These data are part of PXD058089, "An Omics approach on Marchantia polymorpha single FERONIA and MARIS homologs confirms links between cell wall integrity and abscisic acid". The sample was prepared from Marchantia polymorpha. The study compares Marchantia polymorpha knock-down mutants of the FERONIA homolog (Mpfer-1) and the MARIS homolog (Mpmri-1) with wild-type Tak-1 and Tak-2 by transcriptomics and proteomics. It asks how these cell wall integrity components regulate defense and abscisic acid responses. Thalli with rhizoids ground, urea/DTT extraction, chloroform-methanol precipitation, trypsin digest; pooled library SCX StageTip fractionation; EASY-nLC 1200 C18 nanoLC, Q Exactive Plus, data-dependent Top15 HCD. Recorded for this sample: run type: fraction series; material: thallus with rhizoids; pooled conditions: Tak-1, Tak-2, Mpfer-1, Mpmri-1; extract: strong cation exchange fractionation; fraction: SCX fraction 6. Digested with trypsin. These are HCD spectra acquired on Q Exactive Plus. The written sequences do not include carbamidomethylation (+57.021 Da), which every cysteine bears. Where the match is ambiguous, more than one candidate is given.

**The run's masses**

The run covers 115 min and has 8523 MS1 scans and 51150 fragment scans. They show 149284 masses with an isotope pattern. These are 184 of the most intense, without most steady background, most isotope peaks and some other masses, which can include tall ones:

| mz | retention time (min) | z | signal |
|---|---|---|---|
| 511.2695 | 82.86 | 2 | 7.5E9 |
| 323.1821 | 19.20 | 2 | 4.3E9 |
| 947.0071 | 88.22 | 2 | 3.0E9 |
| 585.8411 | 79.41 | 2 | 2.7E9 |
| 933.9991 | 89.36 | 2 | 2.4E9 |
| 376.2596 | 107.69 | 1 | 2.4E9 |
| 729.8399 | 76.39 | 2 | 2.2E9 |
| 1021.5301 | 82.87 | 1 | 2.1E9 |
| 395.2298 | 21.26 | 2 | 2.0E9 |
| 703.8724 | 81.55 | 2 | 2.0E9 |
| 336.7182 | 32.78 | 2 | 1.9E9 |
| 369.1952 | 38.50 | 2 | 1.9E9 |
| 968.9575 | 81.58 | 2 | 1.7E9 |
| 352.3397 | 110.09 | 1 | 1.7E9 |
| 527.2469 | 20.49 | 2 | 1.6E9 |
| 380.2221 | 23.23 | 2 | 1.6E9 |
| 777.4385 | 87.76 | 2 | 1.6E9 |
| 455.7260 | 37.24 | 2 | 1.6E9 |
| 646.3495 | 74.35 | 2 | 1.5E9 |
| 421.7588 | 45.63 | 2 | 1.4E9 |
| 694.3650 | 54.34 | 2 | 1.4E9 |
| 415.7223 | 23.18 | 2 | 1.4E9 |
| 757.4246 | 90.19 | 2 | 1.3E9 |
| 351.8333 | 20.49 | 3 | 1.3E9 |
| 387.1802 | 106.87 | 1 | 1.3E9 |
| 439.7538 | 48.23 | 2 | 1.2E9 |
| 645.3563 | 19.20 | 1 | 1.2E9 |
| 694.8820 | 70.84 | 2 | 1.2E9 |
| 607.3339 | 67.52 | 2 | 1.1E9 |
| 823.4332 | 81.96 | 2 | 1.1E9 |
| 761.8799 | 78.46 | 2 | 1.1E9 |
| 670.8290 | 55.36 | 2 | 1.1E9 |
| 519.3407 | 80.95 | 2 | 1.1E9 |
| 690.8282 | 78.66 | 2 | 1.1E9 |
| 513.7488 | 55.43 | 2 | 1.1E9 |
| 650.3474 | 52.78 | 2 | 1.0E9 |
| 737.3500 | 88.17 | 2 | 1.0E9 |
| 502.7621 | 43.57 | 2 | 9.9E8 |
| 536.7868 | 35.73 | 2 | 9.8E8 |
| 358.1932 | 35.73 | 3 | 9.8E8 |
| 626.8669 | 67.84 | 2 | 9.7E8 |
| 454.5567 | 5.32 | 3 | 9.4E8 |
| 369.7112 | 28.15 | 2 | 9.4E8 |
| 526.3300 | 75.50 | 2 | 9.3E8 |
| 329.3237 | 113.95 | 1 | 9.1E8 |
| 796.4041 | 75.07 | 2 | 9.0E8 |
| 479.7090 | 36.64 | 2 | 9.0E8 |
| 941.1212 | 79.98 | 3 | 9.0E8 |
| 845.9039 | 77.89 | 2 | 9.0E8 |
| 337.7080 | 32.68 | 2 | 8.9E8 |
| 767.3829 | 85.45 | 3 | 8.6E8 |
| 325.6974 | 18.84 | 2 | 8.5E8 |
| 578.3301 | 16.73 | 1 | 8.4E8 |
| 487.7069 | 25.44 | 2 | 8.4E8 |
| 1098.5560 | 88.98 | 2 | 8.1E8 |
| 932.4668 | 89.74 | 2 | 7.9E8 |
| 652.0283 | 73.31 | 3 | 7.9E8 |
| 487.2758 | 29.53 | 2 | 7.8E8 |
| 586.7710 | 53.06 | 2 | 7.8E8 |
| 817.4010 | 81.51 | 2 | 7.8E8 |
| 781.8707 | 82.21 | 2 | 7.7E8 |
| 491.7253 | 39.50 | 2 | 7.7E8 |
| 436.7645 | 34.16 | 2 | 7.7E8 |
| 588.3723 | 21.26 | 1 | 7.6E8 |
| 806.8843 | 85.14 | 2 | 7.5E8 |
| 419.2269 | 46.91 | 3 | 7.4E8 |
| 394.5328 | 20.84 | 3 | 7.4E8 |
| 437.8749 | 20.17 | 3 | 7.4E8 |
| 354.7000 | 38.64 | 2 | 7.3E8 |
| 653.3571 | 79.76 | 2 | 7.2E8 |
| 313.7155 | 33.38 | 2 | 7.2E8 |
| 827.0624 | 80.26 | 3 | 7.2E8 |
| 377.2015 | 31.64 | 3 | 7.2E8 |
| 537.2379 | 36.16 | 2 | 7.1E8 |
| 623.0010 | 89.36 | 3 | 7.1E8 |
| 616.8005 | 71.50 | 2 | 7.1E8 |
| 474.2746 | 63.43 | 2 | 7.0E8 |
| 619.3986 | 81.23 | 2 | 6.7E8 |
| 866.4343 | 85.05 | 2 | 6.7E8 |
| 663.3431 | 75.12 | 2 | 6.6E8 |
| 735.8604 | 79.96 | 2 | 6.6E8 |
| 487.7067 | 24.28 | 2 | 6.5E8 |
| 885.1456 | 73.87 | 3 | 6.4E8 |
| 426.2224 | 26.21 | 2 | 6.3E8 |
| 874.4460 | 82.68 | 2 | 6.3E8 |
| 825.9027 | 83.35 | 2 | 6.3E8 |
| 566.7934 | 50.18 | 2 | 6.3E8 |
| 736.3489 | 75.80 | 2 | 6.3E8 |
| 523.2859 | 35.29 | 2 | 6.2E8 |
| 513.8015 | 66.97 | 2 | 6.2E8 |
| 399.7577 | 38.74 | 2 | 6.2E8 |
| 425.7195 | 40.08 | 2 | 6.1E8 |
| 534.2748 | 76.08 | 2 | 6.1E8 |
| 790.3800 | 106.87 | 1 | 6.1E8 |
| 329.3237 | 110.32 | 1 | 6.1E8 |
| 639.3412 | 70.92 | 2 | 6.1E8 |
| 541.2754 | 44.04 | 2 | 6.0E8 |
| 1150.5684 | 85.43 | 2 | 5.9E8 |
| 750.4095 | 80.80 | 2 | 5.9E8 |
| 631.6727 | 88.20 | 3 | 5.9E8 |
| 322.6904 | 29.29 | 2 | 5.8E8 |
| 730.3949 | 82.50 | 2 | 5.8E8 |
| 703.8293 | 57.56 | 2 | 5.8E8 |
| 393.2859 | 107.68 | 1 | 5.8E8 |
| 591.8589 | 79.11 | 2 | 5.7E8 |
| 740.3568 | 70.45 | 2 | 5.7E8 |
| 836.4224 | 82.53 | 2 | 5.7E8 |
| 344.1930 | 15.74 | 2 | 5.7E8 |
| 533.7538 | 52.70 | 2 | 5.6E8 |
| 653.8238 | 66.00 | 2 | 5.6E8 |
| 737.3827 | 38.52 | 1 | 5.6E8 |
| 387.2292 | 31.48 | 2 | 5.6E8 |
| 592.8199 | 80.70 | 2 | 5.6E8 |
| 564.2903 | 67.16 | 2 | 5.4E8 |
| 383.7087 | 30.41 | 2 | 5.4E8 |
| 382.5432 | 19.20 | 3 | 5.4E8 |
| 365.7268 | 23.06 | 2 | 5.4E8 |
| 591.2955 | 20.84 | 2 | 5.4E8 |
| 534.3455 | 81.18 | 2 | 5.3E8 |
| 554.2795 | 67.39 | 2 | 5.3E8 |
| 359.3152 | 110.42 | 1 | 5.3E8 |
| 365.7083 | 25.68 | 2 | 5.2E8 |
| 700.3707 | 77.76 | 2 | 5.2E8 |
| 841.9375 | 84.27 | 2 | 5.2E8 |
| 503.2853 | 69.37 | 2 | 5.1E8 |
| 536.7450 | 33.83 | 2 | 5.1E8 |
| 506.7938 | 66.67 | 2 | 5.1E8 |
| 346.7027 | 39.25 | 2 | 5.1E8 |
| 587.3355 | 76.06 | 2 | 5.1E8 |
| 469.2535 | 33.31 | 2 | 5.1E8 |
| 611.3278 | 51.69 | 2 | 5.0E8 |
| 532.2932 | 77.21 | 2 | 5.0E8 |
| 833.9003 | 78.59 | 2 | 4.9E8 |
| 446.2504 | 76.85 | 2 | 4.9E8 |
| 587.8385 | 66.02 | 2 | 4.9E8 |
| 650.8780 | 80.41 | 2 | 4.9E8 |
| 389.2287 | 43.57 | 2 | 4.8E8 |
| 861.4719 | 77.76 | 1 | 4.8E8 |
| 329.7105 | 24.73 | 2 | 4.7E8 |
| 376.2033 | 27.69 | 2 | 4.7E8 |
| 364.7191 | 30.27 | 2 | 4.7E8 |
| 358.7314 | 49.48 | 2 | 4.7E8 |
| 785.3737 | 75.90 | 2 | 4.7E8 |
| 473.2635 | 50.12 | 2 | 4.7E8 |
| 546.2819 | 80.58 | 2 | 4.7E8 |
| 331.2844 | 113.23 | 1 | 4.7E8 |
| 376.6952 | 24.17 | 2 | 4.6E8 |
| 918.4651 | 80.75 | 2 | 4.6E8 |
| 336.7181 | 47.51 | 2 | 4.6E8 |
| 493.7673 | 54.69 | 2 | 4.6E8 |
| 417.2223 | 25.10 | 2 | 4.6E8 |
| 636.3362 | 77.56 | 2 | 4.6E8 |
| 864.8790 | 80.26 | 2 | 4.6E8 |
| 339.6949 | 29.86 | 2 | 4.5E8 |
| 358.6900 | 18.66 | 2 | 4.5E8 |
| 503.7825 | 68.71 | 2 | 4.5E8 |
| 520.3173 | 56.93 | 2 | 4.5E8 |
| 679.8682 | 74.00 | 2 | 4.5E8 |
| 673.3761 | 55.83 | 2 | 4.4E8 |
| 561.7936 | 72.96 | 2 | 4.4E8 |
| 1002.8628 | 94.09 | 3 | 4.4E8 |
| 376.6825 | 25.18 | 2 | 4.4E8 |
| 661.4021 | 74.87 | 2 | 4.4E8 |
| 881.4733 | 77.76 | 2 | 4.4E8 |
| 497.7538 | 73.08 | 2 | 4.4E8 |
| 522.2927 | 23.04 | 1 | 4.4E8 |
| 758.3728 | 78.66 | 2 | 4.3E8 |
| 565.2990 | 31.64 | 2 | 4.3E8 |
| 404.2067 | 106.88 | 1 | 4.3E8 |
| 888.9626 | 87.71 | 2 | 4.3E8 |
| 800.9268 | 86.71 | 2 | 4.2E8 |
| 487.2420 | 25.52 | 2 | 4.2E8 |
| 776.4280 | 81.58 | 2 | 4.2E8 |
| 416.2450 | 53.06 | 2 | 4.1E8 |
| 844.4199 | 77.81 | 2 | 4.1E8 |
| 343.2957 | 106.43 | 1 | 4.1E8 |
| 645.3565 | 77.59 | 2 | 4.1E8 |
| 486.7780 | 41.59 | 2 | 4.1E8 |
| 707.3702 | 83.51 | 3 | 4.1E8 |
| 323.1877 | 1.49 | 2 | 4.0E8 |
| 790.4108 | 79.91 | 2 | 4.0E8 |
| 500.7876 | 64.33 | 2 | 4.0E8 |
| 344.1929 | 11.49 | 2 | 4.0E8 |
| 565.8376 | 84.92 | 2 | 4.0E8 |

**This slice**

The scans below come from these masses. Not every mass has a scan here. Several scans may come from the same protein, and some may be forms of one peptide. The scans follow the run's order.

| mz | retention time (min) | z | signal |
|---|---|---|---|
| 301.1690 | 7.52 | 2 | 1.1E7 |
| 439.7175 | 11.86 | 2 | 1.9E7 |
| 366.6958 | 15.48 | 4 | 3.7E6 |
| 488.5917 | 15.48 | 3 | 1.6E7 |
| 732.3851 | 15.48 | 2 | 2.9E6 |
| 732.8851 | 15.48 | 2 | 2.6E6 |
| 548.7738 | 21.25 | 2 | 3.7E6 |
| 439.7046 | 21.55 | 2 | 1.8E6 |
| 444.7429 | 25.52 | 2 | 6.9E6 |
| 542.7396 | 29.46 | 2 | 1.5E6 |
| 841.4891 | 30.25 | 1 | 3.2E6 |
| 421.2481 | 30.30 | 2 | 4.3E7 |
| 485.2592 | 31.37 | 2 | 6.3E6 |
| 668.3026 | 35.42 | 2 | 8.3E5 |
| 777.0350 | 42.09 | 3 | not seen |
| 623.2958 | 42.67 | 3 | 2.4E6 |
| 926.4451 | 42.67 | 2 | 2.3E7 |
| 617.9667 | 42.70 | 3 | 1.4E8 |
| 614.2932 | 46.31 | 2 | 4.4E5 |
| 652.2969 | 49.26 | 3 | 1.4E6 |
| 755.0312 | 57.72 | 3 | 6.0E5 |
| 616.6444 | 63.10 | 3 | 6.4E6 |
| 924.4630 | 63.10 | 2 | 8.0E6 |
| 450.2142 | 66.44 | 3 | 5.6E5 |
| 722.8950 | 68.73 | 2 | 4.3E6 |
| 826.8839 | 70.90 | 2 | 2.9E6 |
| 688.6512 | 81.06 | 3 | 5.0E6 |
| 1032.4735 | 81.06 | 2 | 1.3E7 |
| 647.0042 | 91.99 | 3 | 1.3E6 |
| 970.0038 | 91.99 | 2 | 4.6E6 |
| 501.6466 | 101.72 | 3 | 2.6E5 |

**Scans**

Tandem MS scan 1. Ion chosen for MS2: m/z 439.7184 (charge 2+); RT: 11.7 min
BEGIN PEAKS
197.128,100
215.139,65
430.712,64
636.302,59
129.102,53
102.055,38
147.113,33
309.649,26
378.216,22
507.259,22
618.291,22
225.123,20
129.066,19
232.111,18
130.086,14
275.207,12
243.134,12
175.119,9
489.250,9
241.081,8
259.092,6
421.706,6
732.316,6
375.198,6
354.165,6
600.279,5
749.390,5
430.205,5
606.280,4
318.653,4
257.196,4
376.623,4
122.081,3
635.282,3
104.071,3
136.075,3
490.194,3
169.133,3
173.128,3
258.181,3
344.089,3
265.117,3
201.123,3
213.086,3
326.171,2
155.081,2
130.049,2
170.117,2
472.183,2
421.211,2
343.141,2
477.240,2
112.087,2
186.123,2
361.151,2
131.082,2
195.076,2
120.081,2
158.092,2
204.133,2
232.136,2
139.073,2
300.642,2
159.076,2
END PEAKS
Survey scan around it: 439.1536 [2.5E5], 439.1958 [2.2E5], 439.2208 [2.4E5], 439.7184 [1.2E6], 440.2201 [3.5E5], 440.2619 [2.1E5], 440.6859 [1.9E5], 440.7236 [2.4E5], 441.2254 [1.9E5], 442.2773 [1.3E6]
Assignments: 102.055 a1; 129.102 y1-H2O; 130.086 y1-NH3; 147.113 y1; 215.139 a2; 225.123 b2-H2O; 243.134 b2; 309.649 y5-H2O++; 318.653 y5++; 354.165 b3-H2O; 361.151 internal-M[Oxidation]NV; 375.198 y6++; 430.712 parent-H2O++; 489.250 y4-H2O; 490.194 internal-EM[Oxidation]NV; 507.259 y4; 618.291 y5-H2O; 636.302 y5; 732.316 b6; 749.390 y6
Ranked matches:
1. EIEM[Oxidation]NVK | about even

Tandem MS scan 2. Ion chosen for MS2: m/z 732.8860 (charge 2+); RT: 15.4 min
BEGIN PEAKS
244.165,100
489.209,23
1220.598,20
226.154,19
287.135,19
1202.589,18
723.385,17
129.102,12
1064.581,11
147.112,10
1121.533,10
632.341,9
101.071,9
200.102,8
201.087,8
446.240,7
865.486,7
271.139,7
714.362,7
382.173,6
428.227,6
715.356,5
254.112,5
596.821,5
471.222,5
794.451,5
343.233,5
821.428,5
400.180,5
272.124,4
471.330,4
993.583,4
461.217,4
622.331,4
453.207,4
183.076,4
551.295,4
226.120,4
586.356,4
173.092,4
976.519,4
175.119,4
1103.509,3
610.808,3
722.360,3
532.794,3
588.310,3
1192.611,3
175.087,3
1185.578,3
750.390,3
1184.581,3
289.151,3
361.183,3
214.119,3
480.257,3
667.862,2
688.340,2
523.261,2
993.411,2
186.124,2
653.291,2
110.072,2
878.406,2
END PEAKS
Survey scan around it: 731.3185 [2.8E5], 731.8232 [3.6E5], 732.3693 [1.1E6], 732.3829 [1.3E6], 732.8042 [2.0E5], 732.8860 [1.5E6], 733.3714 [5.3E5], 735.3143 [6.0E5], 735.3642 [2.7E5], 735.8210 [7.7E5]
Assignments: 101.071 immonium Q; 110.072 immonium H; 129.102 y1-H2O; 147.112 y1; 173.092 a2; 183.076 b2-H2O; 200.102 internal-AQ; 201.087 b2; 226.154 y2-H2O; 244.165 y2; 254.112 b3-H2O; 271.139 internal-AAQ; 272.124 b3; 343.233 y3; 382.173 b4-H2O; 400.180 b4; 453.207 b5-H2O; 471.222 b5; 471.330 y4; 480.257 internal-HDKV; 532.794 y10++; 586.356 y5; 588.310 y11-NH3++; 596.821 y11++; 610.808 b12++; 632.341 y12++; 653.291 b7-NH3; 667.862 y13++; 723.385 parent-H2O++; 794.451 y7; 865.486 y8; 878.406 b9; 976.519 y9-NH3; 1064.581 y10; 1103.509 b11-H2O; 1121.533 b11; 1192.611 a12; 1202.589 b12-H2O; 1220.598 b12
Ranked matches:
1. EAAQAQAAHDKVPK via the M+1 peak | almost certain

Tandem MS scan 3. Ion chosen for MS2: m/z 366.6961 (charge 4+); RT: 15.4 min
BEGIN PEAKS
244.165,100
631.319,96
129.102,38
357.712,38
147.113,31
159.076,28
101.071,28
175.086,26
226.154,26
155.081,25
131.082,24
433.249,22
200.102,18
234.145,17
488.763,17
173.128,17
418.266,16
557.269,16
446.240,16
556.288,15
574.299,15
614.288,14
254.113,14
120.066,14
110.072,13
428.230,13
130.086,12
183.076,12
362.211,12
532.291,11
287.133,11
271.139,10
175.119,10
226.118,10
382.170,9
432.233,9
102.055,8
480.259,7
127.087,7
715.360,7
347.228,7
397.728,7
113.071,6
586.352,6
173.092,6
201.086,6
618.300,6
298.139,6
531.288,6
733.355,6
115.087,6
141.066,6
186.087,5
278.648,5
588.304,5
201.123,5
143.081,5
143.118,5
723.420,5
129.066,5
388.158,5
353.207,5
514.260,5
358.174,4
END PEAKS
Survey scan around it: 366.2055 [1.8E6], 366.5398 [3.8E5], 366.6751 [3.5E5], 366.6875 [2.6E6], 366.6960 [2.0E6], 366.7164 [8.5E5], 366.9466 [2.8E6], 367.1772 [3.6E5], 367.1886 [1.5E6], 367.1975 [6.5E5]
Assignments: 101.071 immonium Q; 102.055 a1; 110.072 immonium H; 129.102 y1-H2O; 130.086 y1-NH3; 147.113 y1; 173.092 a2; 183.076 b2-H2O; 201.086 b2; 226.154 y2-H2O; 244.165 y2; 254.113 b3-H2O; 271.139 internal-AAQ; 353.207 y6-H2O++; 362.211 y6++; 382.170 b4-H2O; 397.728 y7++; 433.249 y8++; 480.259 internal-HDKV; 488.763 y9-NH3++; 586.352 y5; 588.304 y11-NH3++; 723.420 y6
Ranked matches:
1. EAAQAQAAHDKVPK | almost certain

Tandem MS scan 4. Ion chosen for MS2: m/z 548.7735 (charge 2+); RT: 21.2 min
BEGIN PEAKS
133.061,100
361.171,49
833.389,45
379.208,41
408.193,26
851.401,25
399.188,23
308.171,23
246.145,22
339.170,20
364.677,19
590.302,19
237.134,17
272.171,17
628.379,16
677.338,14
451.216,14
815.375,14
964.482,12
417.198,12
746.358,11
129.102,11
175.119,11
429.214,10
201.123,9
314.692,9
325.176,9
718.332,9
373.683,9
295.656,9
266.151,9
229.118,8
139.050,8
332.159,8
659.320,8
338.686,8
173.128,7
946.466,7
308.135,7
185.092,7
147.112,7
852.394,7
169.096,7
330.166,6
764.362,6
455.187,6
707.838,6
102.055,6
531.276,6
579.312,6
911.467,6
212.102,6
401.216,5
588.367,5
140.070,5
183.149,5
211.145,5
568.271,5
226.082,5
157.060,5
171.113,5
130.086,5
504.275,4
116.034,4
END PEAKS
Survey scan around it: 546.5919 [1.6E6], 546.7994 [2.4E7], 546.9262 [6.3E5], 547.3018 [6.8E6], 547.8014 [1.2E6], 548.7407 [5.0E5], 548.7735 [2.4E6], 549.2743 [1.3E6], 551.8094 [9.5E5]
Assignments: 116.034 y1-NH3; 133.061 y1; 169.096 internal-AP; 173.128 internal-SL-CO; 201.123 internal-SL; 212.102 internal-PGG; 229.118 y2-NH3; 237.134 b2; 246.145 y2; 295.656 b7++; 308.171 b3; 330.166 b8-H2O++; 339.170 b8++; 373.683 b9-H2O++; 379.208 b4; 417.198 b10-H2O++; 590.302 b7; 659.320 b8-H2O; 677.338 b8; 718.332 y8; 746.358 b9-H2O; 764.362 b9; 833.389 b10-H2O; 851.401 b10; 946.466 b11-H2O; 964.482 b11
Ranked matches:
1. VHAAPGGSSSLN | almost certain

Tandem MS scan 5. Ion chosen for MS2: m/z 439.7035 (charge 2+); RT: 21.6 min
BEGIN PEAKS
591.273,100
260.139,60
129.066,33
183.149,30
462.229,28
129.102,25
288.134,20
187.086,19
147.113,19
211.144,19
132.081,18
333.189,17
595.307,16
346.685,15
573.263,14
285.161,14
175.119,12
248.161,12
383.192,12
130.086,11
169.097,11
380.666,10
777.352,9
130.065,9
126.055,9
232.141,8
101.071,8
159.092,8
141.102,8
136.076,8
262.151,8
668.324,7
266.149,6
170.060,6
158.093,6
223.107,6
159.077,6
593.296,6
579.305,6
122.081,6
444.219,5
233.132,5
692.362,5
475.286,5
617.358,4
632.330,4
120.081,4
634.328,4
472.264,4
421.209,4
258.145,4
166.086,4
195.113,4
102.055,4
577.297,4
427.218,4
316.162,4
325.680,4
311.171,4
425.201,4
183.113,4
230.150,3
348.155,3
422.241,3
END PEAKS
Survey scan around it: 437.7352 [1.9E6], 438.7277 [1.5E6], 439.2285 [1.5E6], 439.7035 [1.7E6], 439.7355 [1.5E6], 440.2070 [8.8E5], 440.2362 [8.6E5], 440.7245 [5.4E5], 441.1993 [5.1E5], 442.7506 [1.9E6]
Assignments: 102.055 immonium E; 158.093 y1-NH3; 159.077 internal-TG; 159.092 immonium W; 175.119 y1; 223.107 y4-NH3++; 232.141 y2; 260.139 a2; 288.134 b2; 316.162 y3-NH3; 333.189 y3; 380.666 y6-NH3++; 444.219 y4-H2O; 462.229 y4; 573.263 y5-H2O; 591.273 y5; 777.352 y6
Ranked matches:
1. TWEETGR | almost certain

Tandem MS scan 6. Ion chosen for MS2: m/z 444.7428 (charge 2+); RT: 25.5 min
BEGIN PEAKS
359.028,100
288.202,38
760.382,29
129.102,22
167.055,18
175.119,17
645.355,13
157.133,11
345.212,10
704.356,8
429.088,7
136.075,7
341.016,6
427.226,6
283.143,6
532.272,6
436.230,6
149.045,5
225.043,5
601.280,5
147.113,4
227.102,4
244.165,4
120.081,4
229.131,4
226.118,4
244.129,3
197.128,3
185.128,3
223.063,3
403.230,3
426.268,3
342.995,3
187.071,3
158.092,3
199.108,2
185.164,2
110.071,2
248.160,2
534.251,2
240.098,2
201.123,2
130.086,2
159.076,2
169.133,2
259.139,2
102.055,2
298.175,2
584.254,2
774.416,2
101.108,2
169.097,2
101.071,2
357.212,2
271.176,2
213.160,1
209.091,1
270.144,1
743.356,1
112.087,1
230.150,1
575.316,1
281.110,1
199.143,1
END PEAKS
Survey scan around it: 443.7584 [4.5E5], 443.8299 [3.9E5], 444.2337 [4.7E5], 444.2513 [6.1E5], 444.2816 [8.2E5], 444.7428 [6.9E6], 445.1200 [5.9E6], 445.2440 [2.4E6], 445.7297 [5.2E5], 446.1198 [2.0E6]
Assignments: 101.108 a1; 102.055 immonium E; 112.087 immonium R-NH3; 158.092 y1-NH3; 175.119 y1; 226.118 b2-H2O; 227.102 b2-NH3; 244.129 b2; 271.176 y2-NH3; 288.202 y2; 357.212 b3; 403.230 y3; 436.230 parent-NH3++; 532.272 y4; 584.254 b5-NH3; 601.280 b5; 645.355 y5; 743.356 y6-NH3; 760.382 y6
Ranked matches:
1. KDIEDLR | almost certain

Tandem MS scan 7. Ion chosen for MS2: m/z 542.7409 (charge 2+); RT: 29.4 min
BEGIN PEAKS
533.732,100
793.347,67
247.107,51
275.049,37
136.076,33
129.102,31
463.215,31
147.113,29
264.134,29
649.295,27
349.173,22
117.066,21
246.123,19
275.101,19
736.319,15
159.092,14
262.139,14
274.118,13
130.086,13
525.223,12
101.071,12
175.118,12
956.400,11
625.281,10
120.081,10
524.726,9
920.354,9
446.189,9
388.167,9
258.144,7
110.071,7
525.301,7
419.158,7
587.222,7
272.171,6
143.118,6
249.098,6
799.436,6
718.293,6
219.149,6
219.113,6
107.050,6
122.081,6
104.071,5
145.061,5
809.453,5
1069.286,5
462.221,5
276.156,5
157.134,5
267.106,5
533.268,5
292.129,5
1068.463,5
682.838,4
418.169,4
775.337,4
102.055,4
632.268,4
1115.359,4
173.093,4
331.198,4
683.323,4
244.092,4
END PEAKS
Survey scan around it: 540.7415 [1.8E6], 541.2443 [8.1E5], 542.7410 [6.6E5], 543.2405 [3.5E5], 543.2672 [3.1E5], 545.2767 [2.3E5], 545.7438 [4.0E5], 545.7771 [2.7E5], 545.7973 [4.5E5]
Assignments: 101.071 a1; 117.066 internal-GS-CO; 129.102 y1-H2O; 130.086 y1-NH3; 136.076 immonium Y; 145.061 internal-GS; 147.113 y1; 159.092 immonium W; 262.139 y2; 264.134 a2; 274.118 b2-H2O; 275.101 b2-NH3; 292.129 b2; 349.173 y3; 388.167 y7-H2O++; 418.169 b4-H2O; 419.158 b4-NH3; 446.189 y4-NH3; 463.215 y4; 533.732 parent-H2O++; 632.268 y5-NH3; 649.295 y5; 718.293 b6-H2O; 775.337 y7-H2O; 793.347 y7; 920.354 b8-H2O; 956.400 y8
Ranked matches:
1. QYGSWNSDK | almost certain

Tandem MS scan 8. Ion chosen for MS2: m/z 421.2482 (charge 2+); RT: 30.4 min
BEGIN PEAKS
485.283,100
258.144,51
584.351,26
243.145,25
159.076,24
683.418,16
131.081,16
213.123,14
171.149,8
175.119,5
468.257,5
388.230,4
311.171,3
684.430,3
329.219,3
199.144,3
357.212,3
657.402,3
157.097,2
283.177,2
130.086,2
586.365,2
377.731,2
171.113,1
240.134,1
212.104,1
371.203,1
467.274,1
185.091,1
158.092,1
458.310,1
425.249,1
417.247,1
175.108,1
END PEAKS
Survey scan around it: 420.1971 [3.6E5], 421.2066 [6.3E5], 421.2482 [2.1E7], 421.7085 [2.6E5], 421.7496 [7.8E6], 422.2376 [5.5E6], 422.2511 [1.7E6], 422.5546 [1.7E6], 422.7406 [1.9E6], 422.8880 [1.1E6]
Assignments: 131.081 a2; 157.097 internal-GV; 158.092 y1-NH3; 159.076 b2; 171.113 internal-AV; 171.149 internal-VV-CO; 175.119 y1; 199.144 internal-VV; 212.104 internal-PGG; 240.134 b3-H2O; 243.145 y5++; 258.144 b3; 311.171 internal-VPGG; 329.219 a4; 357.212 b4; 371.203 y4-NH3; 377.731 y8++; 388.230 y4; 468.257 y5-NH3; 485.283 y5; 584.351 y6; 683.418 y7
Ranked matches:
1. SAVVPGGVR | almost certain

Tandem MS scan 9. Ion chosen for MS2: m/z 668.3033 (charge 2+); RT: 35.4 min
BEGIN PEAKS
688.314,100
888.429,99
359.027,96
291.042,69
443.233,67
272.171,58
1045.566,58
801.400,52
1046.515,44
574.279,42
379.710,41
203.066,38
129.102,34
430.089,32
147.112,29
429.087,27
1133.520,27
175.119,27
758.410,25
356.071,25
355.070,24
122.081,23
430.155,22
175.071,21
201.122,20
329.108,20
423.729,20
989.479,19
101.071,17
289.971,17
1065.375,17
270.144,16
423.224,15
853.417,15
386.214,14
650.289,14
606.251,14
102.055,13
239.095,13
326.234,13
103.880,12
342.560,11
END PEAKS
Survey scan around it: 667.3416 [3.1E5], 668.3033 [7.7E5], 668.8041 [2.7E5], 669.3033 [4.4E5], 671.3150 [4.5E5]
Assignments: 175.071 a2; 175.119 y1; 201.122 internal-SL; 203.066 b2; 272.171 y2; 329.108 b4-H2O; 386.214 y3; 430.155 b5-H2O; 443.233 y4; 574.279 y5; 688.314 y6; 801.400 y7; 888.429 y8; 989.479 y9; 1046.515 y10; 1133.520 y11
Ranked matches:
1. SDSGTSLNMGNPR | almost certain

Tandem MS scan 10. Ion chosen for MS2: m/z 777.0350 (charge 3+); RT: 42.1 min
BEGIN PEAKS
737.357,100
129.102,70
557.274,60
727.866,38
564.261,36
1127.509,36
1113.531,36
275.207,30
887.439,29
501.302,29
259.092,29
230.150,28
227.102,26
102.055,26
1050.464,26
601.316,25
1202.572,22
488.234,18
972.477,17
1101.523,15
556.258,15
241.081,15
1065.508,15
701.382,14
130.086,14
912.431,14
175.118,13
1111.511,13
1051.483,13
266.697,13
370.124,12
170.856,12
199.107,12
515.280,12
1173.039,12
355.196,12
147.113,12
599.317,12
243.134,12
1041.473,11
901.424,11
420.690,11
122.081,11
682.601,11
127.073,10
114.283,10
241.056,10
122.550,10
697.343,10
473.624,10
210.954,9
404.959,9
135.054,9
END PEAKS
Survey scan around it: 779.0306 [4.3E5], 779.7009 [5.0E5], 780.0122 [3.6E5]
Assignments: none
Ranked matches: not identified

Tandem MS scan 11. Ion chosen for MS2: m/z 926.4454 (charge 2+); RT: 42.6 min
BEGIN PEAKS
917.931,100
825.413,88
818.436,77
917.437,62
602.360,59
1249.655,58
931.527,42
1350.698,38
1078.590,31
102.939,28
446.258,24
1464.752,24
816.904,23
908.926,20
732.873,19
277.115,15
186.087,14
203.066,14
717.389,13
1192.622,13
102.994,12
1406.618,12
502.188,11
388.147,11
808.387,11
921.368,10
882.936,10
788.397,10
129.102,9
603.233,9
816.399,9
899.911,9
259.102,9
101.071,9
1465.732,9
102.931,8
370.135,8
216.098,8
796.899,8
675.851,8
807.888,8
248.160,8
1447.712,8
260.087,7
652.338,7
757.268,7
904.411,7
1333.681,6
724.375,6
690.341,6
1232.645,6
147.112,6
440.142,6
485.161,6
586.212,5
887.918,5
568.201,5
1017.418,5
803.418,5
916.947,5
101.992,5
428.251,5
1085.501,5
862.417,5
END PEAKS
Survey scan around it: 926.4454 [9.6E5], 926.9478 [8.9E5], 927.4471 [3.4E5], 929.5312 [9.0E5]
Assignments: 101.071 immonium Q; 129.102 y1-H2O; 147.112 y1; 186.087 internal-GQ; 203.066 b2; 216.098 internal-NT; 248.160 y2; 260.087 b3; 370.135 b4-H2O; 388.147 b4; 428.251 y4-H2O; 446.258 y4; 485.161 b5-NH3; 502.188 b5; 586.212 b6-NH3; 602.360 y5; 603.233 b6; 675.851 y12++; 717.389 y6; 732.873 y13++; 757.268 b8-NH3; 788.397 y14-NH3++; 796.899 y14++; 816.399 y15-H2O++; 816.904 y15-NH3++; 818.436 y7; 825.413 y15++; 882.936 y16++; 917.437 parent-H2O++; 917.931 parent-NH3++; 921.368 b9; 931.527 y8; 1017.418 b10-NH3; 1078.590 y9; 1192.622 y10; 1249.655 y11; 1333.681 y12-NH3; 1350.698 y12; 1406.618 b13; 1447.712 y13-NH3; 1464.752 y13
Ranked matches:
1. SDGQNTGNFITDRPTTK | almost certain

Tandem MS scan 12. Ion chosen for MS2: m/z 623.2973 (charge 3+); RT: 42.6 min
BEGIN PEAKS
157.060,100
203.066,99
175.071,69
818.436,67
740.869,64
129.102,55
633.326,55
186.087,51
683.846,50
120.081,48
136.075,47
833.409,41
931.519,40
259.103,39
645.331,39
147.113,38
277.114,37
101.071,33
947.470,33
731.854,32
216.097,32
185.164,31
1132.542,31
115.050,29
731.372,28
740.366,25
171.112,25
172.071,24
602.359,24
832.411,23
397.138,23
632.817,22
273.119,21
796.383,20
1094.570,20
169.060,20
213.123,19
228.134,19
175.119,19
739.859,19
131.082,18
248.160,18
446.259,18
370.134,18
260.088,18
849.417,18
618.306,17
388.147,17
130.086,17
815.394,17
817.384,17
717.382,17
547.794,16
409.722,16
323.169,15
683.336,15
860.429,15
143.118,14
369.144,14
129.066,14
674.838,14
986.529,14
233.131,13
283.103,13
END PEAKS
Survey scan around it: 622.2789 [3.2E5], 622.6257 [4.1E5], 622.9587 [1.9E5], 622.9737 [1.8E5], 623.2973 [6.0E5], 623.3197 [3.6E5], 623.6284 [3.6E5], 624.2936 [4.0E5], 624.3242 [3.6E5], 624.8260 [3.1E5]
Assignments: none
Ranked matches: no confident match

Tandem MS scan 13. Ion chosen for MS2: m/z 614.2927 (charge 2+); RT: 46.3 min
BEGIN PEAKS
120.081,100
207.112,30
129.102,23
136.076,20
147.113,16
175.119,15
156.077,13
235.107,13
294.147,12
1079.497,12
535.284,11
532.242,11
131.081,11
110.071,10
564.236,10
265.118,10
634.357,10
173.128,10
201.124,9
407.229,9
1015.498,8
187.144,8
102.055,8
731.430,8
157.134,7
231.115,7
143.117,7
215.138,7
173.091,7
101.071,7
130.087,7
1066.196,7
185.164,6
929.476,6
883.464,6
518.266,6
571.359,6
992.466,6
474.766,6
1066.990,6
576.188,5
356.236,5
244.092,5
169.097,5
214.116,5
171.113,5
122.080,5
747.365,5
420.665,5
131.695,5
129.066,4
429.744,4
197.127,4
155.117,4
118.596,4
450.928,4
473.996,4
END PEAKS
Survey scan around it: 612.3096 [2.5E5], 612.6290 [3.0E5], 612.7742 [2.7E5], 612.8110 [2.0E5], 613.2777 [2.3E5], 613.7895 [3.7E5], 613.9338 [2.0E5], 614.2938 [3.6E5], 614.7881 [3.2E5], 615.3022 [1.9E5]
Assignments: 101.071 immonium Q; 102.055 immonium E; 120.081 immonium F; 129.102 y1-H2O; 130.087 y1-NH3; 147.113 y1; 207.112 a2; 235.107 b2; 244.092 internal-NE; 294.147 y2; 407.229 y3; 518.266 y4-NH3; 535.284 y4; 576.188 b5-NH3; 634.357 y5; 992.466 y8; 1015.498 y9-CH4SO; 1079.497 y9
Ranked matches:
1. FSDNEVQLM[Oxidation]K via the M+1 peak | almost certain

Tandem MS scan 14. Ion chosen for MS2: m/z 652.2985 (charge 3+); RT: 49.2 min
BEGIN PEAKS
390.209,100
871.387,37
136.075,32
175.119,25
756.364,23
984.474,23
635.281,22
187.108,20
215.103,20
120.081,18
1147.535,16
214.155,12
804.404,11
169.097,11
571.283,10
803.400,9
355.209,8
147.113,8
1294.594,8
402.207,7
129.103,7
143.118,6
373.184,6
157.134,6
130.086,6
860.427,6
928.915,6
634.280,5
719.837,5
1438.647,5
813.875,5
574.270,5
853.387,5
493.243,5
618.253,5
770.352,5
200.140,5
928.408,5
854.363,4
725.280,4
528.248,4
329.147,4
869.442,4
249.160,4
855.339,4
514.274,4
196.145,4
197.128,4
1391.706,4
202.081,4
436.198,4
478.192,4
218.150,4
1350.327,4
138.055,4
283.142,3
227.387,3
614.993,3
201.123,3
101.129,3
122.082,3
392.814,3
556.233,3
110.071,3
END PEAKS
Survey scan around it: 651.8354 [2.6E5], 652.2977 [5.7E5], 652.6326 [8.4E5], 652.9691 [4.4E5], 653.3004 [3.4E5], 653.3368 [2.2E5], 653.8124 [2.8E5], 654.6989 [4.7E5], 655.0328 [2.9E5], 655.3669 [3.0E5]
Assignments: 110.071 immonium H; 120.081 immonium F; 129.103 y1-H2O; 130.086 y1-NH3; 136.075 immonium Y; 147.113 y1; 187.108 a2; 200.140 y2-H2O; 201.123 y2-NH3; 202.081 internal-NS; 215.103 b2; 218.150 y2; 329.147 b3; 355.209 y3; 436.198 y8++; 556.233 b6-H2O; 571.283 y5; 574.270 y10++; 719.837 y13++; 756.364 y7; 770.352 y14++; 813.875 y15++; 853.387 y8-H2O; 854.363 y8-NH3; 871.387 y8; 928.408 y17++; 928.915 y17++ isotope; 984.474 y9; 1147.535 y10; 1294.594 y11; 1438.647 y13
Ranked matches:
1. VDNSTGSFYLDGQSEHAK | almost certain

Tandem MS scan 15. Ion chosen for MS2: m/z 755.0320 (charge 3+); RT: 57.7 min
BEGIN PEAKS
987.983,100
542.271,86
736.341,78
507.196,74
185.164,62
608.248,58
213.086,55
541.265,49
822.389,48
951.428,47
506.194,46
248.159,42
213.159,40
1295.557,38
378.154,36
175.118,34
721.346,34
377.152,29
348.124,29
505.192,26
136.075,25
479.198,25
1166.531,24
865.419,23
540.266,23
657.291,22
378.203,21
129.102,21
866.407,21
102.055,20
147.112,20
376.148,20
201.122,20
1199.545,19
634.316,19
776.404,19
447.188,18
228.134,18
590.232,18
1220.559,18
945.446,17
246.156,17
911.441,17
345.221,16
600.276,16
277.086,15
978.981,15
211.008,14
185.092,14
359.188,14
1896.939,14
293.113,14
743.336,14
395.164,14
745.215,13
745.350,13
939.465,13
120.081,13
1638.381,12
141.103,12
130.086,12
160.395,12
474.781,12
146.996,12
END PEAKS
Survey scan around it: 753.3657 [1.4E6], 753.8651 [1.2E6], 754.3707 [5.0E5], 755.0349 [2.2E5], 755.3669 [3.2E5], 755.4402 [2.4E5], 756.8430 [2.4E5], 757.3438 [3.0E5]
Assignments: 102.055 immonium E; 175.118 y1; 246.156 y2; 600.276 b12++; 634.316 y6; 721.346 y7; 822.389 y8; 939.465 y18++; 951.428 y9; 978.981 y19-H2O++; 987.983 y19++; 1199.545 b12
Ranked matches:
1. SSNPGSLRDDGLIETSSTAEAR | highly likely

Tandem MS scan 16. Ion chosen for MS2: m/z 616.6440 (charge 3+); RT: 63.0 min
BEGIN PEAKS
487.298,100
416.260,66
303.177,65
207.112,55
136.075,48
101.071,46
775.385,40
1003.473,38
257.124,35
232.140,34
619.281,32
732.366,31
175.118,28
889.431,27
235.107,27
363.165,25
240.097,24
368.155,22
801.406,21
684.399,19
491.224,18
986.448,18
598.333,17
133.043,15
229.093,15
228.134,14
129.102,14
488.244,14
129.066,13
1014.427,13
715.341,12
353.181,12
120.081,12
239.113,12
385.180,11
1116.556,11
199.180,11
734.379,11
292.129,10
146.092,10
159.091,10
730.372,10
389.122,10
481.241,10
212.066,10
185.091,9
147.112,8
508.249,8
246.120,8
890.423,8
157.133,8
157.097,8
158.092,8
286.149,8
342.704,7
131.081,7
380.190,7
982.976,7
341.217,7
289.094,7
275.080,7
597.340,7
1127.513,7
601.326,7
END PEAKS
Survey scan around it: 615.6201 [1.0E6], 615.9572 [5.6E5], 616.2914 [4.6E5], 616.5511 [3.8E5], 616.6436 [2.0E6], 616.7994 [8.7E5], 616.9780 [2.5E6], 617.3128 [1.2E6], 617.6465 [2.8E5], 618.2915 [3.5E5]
Assignments: 101.071 immonium Q; 129.066 internal-AG; 133.043 immonium C(cam); 136.075 immonium Y; 158.092 y1-NH3; 175.118 y1; 207.112 a2; 228.134 internal-IN; 229.093 internal-NN; 232.140 y2; 235.107 b2; 257.124 internal-QQ; 275.080 internal-NC; 286.149 y3-NH3; 289.094 internal-CQ; 292.129 internal-YQ; 303.177 y3; 341.217 internal-IIN; 363.165 b3; 385.180 internal-QQQ; 389.122 internal-NNC; 416.260 y4; 487.298 y5; 491.224 b4; 598.333 y6-NH3; 619.281 b5; 715.341 b6-NH3; 732.366 b6; 775.385 y7; 889.431 y8; 986.448 y9-NH3; 1003.473 y9; 1116.556 y10
Ranked matches:
1. AYQQQIINNCQALAGR | almost certain

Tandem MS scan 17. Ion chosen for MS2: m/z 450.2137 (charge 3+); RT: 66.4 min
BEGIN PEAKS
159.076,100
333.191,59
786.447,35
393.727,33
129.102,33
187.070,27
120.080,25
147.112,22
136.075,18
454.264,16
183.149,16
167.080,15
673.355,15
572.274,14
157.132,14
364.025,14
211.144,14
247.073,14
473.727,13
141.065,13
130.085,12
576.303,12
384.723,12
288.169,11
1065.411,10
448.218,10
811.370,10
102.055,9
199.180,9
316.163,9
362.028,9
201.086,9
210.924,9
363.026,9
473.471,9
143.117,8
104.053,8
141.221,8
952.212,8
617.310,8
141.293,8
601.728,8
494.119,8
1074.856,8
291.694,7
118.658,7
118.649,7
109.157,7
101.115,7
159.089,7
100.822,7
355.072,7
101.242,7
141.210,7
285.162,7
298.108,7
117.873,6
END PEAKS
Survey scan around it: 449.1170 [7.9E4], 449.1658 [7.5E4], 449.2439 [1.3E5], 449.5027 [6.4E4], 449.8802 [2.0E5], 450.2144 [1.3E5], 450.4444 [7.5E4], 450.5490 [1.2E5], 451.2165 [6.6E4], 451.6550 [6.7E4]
Assignments: 102.055 immonium E; 104.053 immonium M; 129.102 y1-H2O; 130.085 y1-NH3; 147.112 y1; 159.076 a2; 159.089 immonium W; 183.149 internal-PI-CO; 187.070 b2; 201.086 internal-AE; 211.144 internal-PI; 247.073 internal-MD; 316.163 y2-NH3; 333.191 y2; 384.723 y6-H2O++; 393.727 y6++; 448.218 y3; 454.264 internal-DPIK; 572.274 y9-H2O++; 786.447 y6
Ranked matches:
1. DAEMDPIKDWK via the M+1 peak | almost certain

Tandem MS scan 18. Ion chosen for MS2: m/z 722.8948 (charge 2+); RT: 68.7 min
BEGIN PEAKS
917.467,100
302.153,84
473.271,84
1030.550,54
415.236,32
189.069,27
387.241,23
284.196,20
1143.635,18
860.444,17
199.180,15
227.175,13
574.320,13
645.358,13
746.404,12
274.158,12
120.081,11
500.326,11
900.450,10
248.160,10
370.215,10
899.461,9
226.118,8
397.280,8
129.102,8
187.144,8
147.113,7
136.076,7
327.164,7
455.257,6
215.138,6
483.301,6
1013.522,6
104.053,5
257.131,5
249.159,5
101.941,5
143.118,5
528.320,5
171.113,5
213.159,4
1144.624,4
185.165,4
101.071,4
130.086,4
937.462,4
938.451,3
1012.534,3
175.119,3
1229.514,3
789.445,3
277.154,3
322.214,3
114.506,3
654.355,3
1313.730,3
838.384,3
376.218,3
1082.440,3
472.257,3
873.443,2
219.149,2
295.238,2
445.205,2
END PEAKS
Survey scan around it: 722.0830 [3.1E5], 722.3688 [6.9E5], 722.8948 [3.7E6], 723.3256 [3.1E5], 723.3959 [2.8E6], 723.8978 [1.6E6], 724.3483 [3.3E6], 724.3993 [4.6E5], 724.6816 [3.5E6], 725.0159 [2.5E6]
Assignments: 101.071 immonium Q; 104.053 immonium M; 129.102 y1-H2O; 130.086 y1-NH3; 143.118 internal-GI-CO; 147.113 y1; 171.113 internal-GI; 189.069 b2; 199.180 internal-IL-CO; 226.118 internal-PQ; 227.175 internal-IL; 248.160 y2; 274.158 a3; 284.196 internal-GIL; 302.153 b3; 327.164 internal-TPQ; 376.218 y3; 387.241 a4; 397.280 internal-GILL; 415.236 b4; 455.257 y4-H2O; 473.271 y4; 500.326 a5; 528.320 b5; 574.320 y5; 645.358 y6; 746.404 y7; 860.444 y8; 899.461 y9-H2O; 917.467 y9; 1012.534 y10-H2O; 1013.522 y10-NH3; 1030.550 y10; 1143.635 y11; 1313.730 y13
Ranked matches:
1. MGILLGNTATPQTK | almost certain

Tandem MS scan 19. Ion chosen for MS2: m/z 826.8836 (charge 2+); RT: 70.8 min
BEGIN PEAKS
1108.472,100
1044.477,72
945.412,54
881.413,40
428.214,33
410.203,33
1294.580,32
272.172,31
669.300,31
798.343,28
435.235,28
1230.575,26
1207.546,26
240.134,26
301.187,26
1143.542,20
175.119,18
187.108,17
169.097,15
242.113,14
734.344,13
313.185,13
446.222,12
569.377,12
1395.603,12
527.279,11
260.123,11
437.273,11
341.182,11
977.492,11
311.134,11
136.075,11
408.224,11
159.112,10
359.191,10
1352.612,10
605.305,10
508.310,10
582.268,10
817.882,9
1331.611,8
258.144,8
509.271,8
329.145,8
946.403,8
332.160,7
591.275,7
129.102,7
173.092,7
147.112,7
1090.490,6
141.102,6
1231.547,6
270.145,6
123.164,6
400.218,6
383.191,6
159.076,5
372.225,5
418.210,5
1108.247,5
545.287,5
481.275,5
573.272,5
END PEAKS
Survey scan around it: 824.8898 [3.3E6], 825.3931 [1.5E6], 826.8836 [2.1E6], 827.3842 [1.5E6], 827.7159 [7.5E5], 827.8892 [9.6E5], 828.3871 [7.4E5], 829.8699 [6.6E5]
Assignments: 136.075 immonium Y; 159.076 internal-SA; 159.112 a2; 169.097 b2-H2O; 173.092 internal-AT; 175.119 y1; 187.108 b2; 240.134 b3-H2O; 242.113 internal-SAT-H2O; 258.144 b3; 260.123 internal-SAT; 341.182 b4-H2O; 359.191 b4; 410.203 internal-VYF; 418.210 y3-NH3; 428.214 b5-H2O; 435.235 y3; 446.222 b5; 527.279 b6-H2O; 545.287 b6; 582.268 y4; 605.305 y5-CH4SO; 669.300 y5; 734.344 y6-CH4SO; 798.343 y6; 817.882 parent-H2O++; 881.413 y7-CH4SO; 945.412 y7; 1044.477 y8-CH4SO; 1108.472 y8; 1143.542 y9-CH4SO; 1207.546 y9; 1230.575 y10-CH4SO; 1294.580 y10; 1395.603 y11
Ranked matches:
1. VSATSVYFESM[Oxidation]PYR | almost certain

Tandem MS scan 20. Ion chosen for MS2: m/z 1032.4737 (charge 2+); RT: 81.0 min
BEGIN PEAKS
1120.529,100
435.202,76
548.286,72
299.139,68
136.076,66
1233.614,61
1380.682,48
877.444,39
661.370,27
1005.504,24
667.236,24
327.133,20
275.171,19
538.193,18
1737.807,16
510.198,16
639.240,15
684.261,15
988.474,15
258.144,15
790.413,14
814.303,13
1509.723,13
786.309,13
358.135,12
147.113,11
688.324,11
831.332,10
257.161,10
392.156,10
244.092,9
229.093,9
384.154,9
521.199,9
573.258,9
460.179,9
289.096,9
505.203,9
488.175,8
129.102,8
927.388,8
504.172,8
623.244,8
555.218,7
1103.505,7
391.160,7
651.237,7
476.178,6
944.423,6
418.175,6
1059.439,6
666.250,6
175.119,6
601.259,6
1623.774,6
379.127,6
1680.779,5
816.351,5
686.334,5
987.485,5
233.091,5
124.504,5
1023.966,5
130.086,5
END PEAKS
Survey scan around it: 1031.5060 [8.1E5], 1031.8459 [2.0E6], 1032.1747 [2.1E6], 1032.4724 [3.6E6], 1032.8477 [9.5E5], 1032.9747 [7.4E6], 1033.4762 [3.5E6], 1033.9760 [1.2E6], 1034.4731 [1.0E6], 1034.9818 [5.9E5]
Assignments: 129.102 y1-H2O; 130.086 y1-NH3; 136.076 immonium Y; 147.113 y1; 229.093 internal-GGN; 244.092 internal-NE; 257.161 y2-H2O; 258.144 y2-NH3; 275.171 y2; 289.096 internal-CQ; 299.139 a2; 327.133 b2; 358.135 internal-GGNE; 384.154 b3; 391.160 internal-NEF; 392.156 internal-YGGN; 418.175 y3-NH3; 435.202 y3; 538.193 b5-NH3; 548.286 y4; 555.218 b5; 661.370 y5; 666.250 b6-H2O; 667.236 b6-NH3; 684.261 b6; 790.413 y6; 814.303 b7-NH3; 831.332 b7; 877.444 y7; 927.388 b8-NH3; 944.423 b8; 987.485 y8-H2O; 988.474 y8-NH3; 1005.504 y8; 1023.966 parent-NH3++; 1059.439 b9; 1103.505 y9-NH3; 1120.529 y9; 1233.614 y10; 1380.682 y11; 1509.723 y12; 1623.774 y13; 1680.779 y14; 1737.807 y15
Ranked matches:
1. YYGGNEFIDQSEILCQK | almost certain

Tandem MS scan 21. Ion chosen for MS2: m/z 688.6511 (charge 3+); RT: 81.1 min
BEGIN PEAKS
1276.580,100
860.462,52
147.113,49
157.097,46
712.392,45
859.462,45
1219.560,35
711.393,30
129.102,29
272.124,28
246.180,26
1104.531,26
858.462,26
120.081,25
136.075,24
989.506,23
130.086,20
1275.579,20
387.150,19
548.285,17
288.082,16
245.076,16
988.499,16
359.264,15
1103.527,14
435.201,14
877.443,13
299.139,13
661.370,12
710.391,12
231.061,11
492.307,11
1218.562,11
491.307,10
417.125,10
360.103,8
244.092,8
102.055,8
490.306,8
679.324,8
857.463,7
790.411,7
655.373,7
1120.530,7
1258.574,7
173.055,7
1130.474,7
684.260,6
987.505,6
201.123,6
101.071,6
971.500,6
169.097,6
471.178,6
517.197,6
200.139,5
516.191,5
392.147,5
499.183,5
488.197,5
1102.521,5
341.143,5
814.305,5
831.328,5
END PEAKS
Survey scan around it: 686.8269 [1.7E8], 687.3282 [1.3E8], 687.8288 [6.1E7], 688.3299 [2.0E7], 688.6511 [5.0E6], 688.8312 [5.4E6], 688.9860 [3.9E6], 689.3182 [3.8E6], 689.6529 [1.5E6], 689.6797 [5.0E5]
The same neutral mass as scan 20, at another charge and at about the same time. Recurring here: that scan's b7, y1, y3, y4, y5, y6, y7 and y9.
Assignments: 101.071 immonium Q; 102.055 immonium E; 120.081 immonium F; 129.102 y1-H2O; 130.086 y1-NH3; 136.075 immonium Y; 147.113 y1; 299.139 a2; 435.201 y3; 548.285 y4; 661.370 y5; 684.260 b6; 790.411 y6; 814.305 b7-NH3; 831.328 b7; 877.443 y7; 1102.521 y9-H2O; 1120.530 y9
Ranked matches:
1. YYGGNEFIDQSEILCQK | almost certain

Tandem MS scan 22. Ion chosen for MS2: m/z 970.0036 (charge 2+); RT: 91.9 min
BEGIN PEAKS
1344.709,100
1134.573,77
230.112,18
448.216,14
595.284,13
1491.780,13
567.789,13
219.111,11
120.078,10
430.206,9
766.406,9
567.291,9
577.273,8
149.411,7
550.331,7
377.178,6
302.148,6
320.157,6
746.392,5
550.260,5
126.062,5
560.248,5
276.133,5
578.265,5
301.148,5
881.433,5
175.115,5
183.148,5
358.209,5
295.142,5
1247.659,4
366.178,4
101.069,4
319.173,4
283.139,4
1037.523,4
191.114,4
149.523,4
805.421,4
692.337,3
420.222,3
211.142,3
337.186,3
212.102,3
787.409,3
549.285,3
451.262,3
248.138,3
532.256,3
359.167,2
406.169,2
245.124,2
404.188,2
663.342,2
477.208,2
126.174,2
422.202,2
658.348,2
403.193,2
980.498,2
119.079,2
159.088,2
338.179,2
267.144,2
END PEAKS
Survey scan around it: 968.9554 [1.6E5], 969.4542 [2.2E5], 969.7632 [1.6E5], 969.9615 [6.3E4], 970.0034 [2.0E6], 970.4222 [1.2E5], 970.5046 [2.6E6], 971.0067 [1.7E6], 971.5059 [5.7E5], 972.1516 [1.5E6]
Assignments: 101.069 immonium Q; 120.078 immonium F; 183.148 internal-PI-CO; 191.114 a2; 211.142 internal-PI; 212.102 internal-TQ-H2O; 219.111 b2; 230.112 internal-TQ; 248.138 internal-QF-CO; 276.133 internal-QF; 283.139 internal-ATQ-H2O; 301.148 internal-ATQ; 302.148 b3-H2O; 320.157 b3; 338.179 y2; 358.209 internal-FPI; 359.167 internal-TQF-H2O; 377.178 internal-TQF; 420.222 a4; 430.206 b4-H2O; 448.216 b4; 451.262 y3; 550.331 y4; 567.291 a5; 567.789 y10++; 577.273 b5-H2O; 595.284 b5; 692.337 b6; 746.392 y13++; 766.406 y6; 787.409 b7-H2O; 805.421 b7; 881.433 y7; 980.498 y8; 1037.523 y9; 1134.573 y10; 1247.659 y11; 1344.709 y12; 1491.780 y13
Ranked matches:
1. FATQFPIPGVDTDVLYR | almost certain

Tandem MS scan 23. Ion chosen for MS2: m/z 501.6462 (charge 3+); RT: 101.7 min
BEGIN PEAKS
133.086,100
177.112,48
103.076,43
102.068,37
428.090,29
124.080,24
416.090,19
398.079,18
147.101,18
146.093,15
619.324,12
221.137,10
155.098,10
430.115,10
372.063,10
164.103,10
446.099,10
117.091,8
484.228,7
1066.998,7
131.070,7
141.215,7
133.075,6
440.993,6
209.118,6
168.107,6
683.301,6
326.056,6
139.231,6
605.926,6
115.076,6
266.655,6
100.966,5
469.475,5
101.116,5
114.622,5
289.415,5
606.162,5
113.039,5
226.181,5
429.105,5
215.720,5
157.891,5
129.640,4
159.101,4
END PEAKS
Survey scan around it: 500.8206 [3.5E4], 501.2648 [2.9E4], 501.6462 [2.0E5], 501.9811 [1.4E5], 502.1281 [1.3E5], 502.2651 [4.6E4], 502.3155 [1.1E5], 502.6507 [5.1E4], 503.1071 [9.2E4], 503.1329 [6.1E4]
Assignments: none
Ranked matches: unidentified

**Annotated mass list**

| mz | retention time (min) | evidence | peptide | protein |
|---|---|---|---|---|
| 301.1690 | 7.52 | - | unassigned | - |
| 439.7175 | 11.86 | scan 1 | EIEM[Oxidation]NVK (uncertain) | Peroxin/Ferlin domain-containing protein (A0AAF6AYT3), if the peptide is right |
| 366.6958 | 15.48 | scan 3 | EAAQAQAAHDKVPK | Protein SPIRAL1-like 1 (A0AAF6B8Q2) |
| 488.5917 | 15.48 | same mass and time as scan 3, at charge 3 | EAAQAQAAHDKVPK | Protein SPIRAL1-like 1 (A0AAF6B8Q2) |
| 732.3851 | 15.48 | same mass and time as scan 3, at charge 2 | EAAQAQAAHDKVPK | Protein SPIRAL1-like 1 (A0AAF6B8Q2) |
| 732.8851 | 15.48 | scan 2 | EAAQAQAAHDKVPK via the M+1 peak | Protein SPIRAL1-like 1 (A0AAF6B8Q2) |
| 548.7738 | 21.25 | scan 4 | VHAAPGGSSSLN | Protein SPIRAL1-like 1 (A0AAF6B8Q2) |
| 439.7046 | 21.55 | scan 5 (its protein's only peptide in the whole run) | TWEETGR | Uncharacterized protein (A0AAF6ARE0) (rests on one peptide) |
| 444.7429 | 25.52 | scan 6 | KDIEDLR | Serine hydroxymethyltransferase (A0A176WFM8) |
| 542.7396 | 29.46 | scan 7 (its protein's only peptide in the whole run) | QYGSWNSDK | Uncharacterized protein (A0AAF6B8D8) (rests on one peptide) |
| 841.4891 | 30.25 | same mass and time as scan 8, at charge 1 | SAVVPGGVR | Serine hydroxymethyltransferase (A0A176WFM8) |
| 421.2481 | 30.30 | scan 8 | SAVVPGGVR | Serine hydroxymethyltransferase (A0A176WFM8) |
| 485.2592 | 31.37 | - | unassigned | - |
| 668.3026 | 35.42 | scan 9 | SDSGTSLNMGNPR | Protein SPIRAL1-like 1 (A0AAF6B8Q2) |
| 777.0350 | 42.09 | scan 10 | unassigned | - |
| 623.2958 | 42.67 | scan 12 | unassigned | - |
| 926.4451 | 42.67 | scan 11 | SDGQNTGNFITDRPTTK | Protein SPIRAL1-like 1 (A0AAF6B8Q2) |
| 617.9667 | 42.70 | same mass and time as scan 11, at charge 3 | SDGQNTGNFITDRPTTK | Protein SPIRAL1-like 1 (A0AAF6B8Q2) |
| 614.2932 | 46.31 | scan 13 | FSDNEVQLM[Oxidation]K via the M+1 peak | Cupin 2 conserved barrel domain-containing protein (A0A176VLB1) |
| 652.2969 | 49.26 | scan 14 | VDNSTGSFYLDGQSEHAK | Peroxin/Ferlin domain-containing protein (A0AAF6AYT3) |
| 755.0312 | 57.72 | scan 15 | SSNPGSLRDDGLIETSSTAEAR | Peroxin/Ferlin domain-containing protein (A0AAF6AYT3) |
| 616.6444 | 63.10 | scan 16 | AYQQQIINNCQALAGR | Serine hydroxymethyltransferase (A0A176WFM8) |
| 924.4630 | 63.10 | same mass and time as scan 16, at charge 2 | AYQQQIINNCQALAGR | Serine hydroxymethyltransferase (A0A176WFM8) |
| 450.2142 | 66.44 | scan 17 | DAEMDPIKDWK via the M+1 peak | Peroxin/Ferlin domain-containing protein (A0AAF6AYT3) |
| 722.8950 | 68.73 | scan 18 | MGILLGNTATPQTK | Cupin 2 conserved barrel domain-containing protein (A0A176VLB1) |
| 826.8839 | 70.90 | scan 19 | VSATSVYFESM[Oxidation]PYR | Serine hydroxymethyltransferase (A0A176WFM8) |
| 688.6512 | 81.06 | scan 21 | YYGGNEFIDQSEILCQK | Serine hydroxymethyltransferase (A0A176WFM8) |
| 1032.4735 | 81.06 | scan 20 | YYGGNEFIDQSEILCQK | Serine hydroxymethyltransferase (A0A176WFM8) |
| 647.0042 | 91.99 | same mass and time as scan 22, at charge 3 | FATQFPIPGVDTDVLYR | Serine hydroxymethyltransferase (A0A176WFM8) |
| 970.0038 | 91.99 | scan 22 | FATQFPIPGVDTDVLYR | Serine hydroxymethyltransferase (A0A176WFM8) |
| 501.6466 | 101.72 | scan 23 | unassigned | - |

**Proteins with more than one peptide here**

- Scans 2, 3, 4, 9 and 11: 4 peptides of Protein SPIRAL1-like 1 (Mp_4g11160, A0AAF6B8Q2). These scans cover residues 53-66, 74-86 and 97-125 of its 137 residues.
- Scans 6, 8, 16, 19, 20, 21 and 22: 6 peptides of Serine hydroxymethyltransferase (AXG93_3384s1890, A0A176WFM8). These scans cover residues 136-152, 214-227, 371-386, 439-447, 505-511 and 517-533 of its 533 residues.
- Scans 13 and 18: 2 peptides of Cupin 2 conserved barrel domain-containing protein (AXG93_3661s1370, A0A176VLB1). These scans cover residues 274-287 and 393-402 of its 407 residues.
- Scans 14, 15 and 17: 3 peptides of Peroxin/Ferlin domain-containing protein (Mp_3g08780, A0AAF6AYT3). These scans cover residues 2222-2239, 3178-3188 and 4224-4245 of its 4447 residues. Scan 1 may belong here too.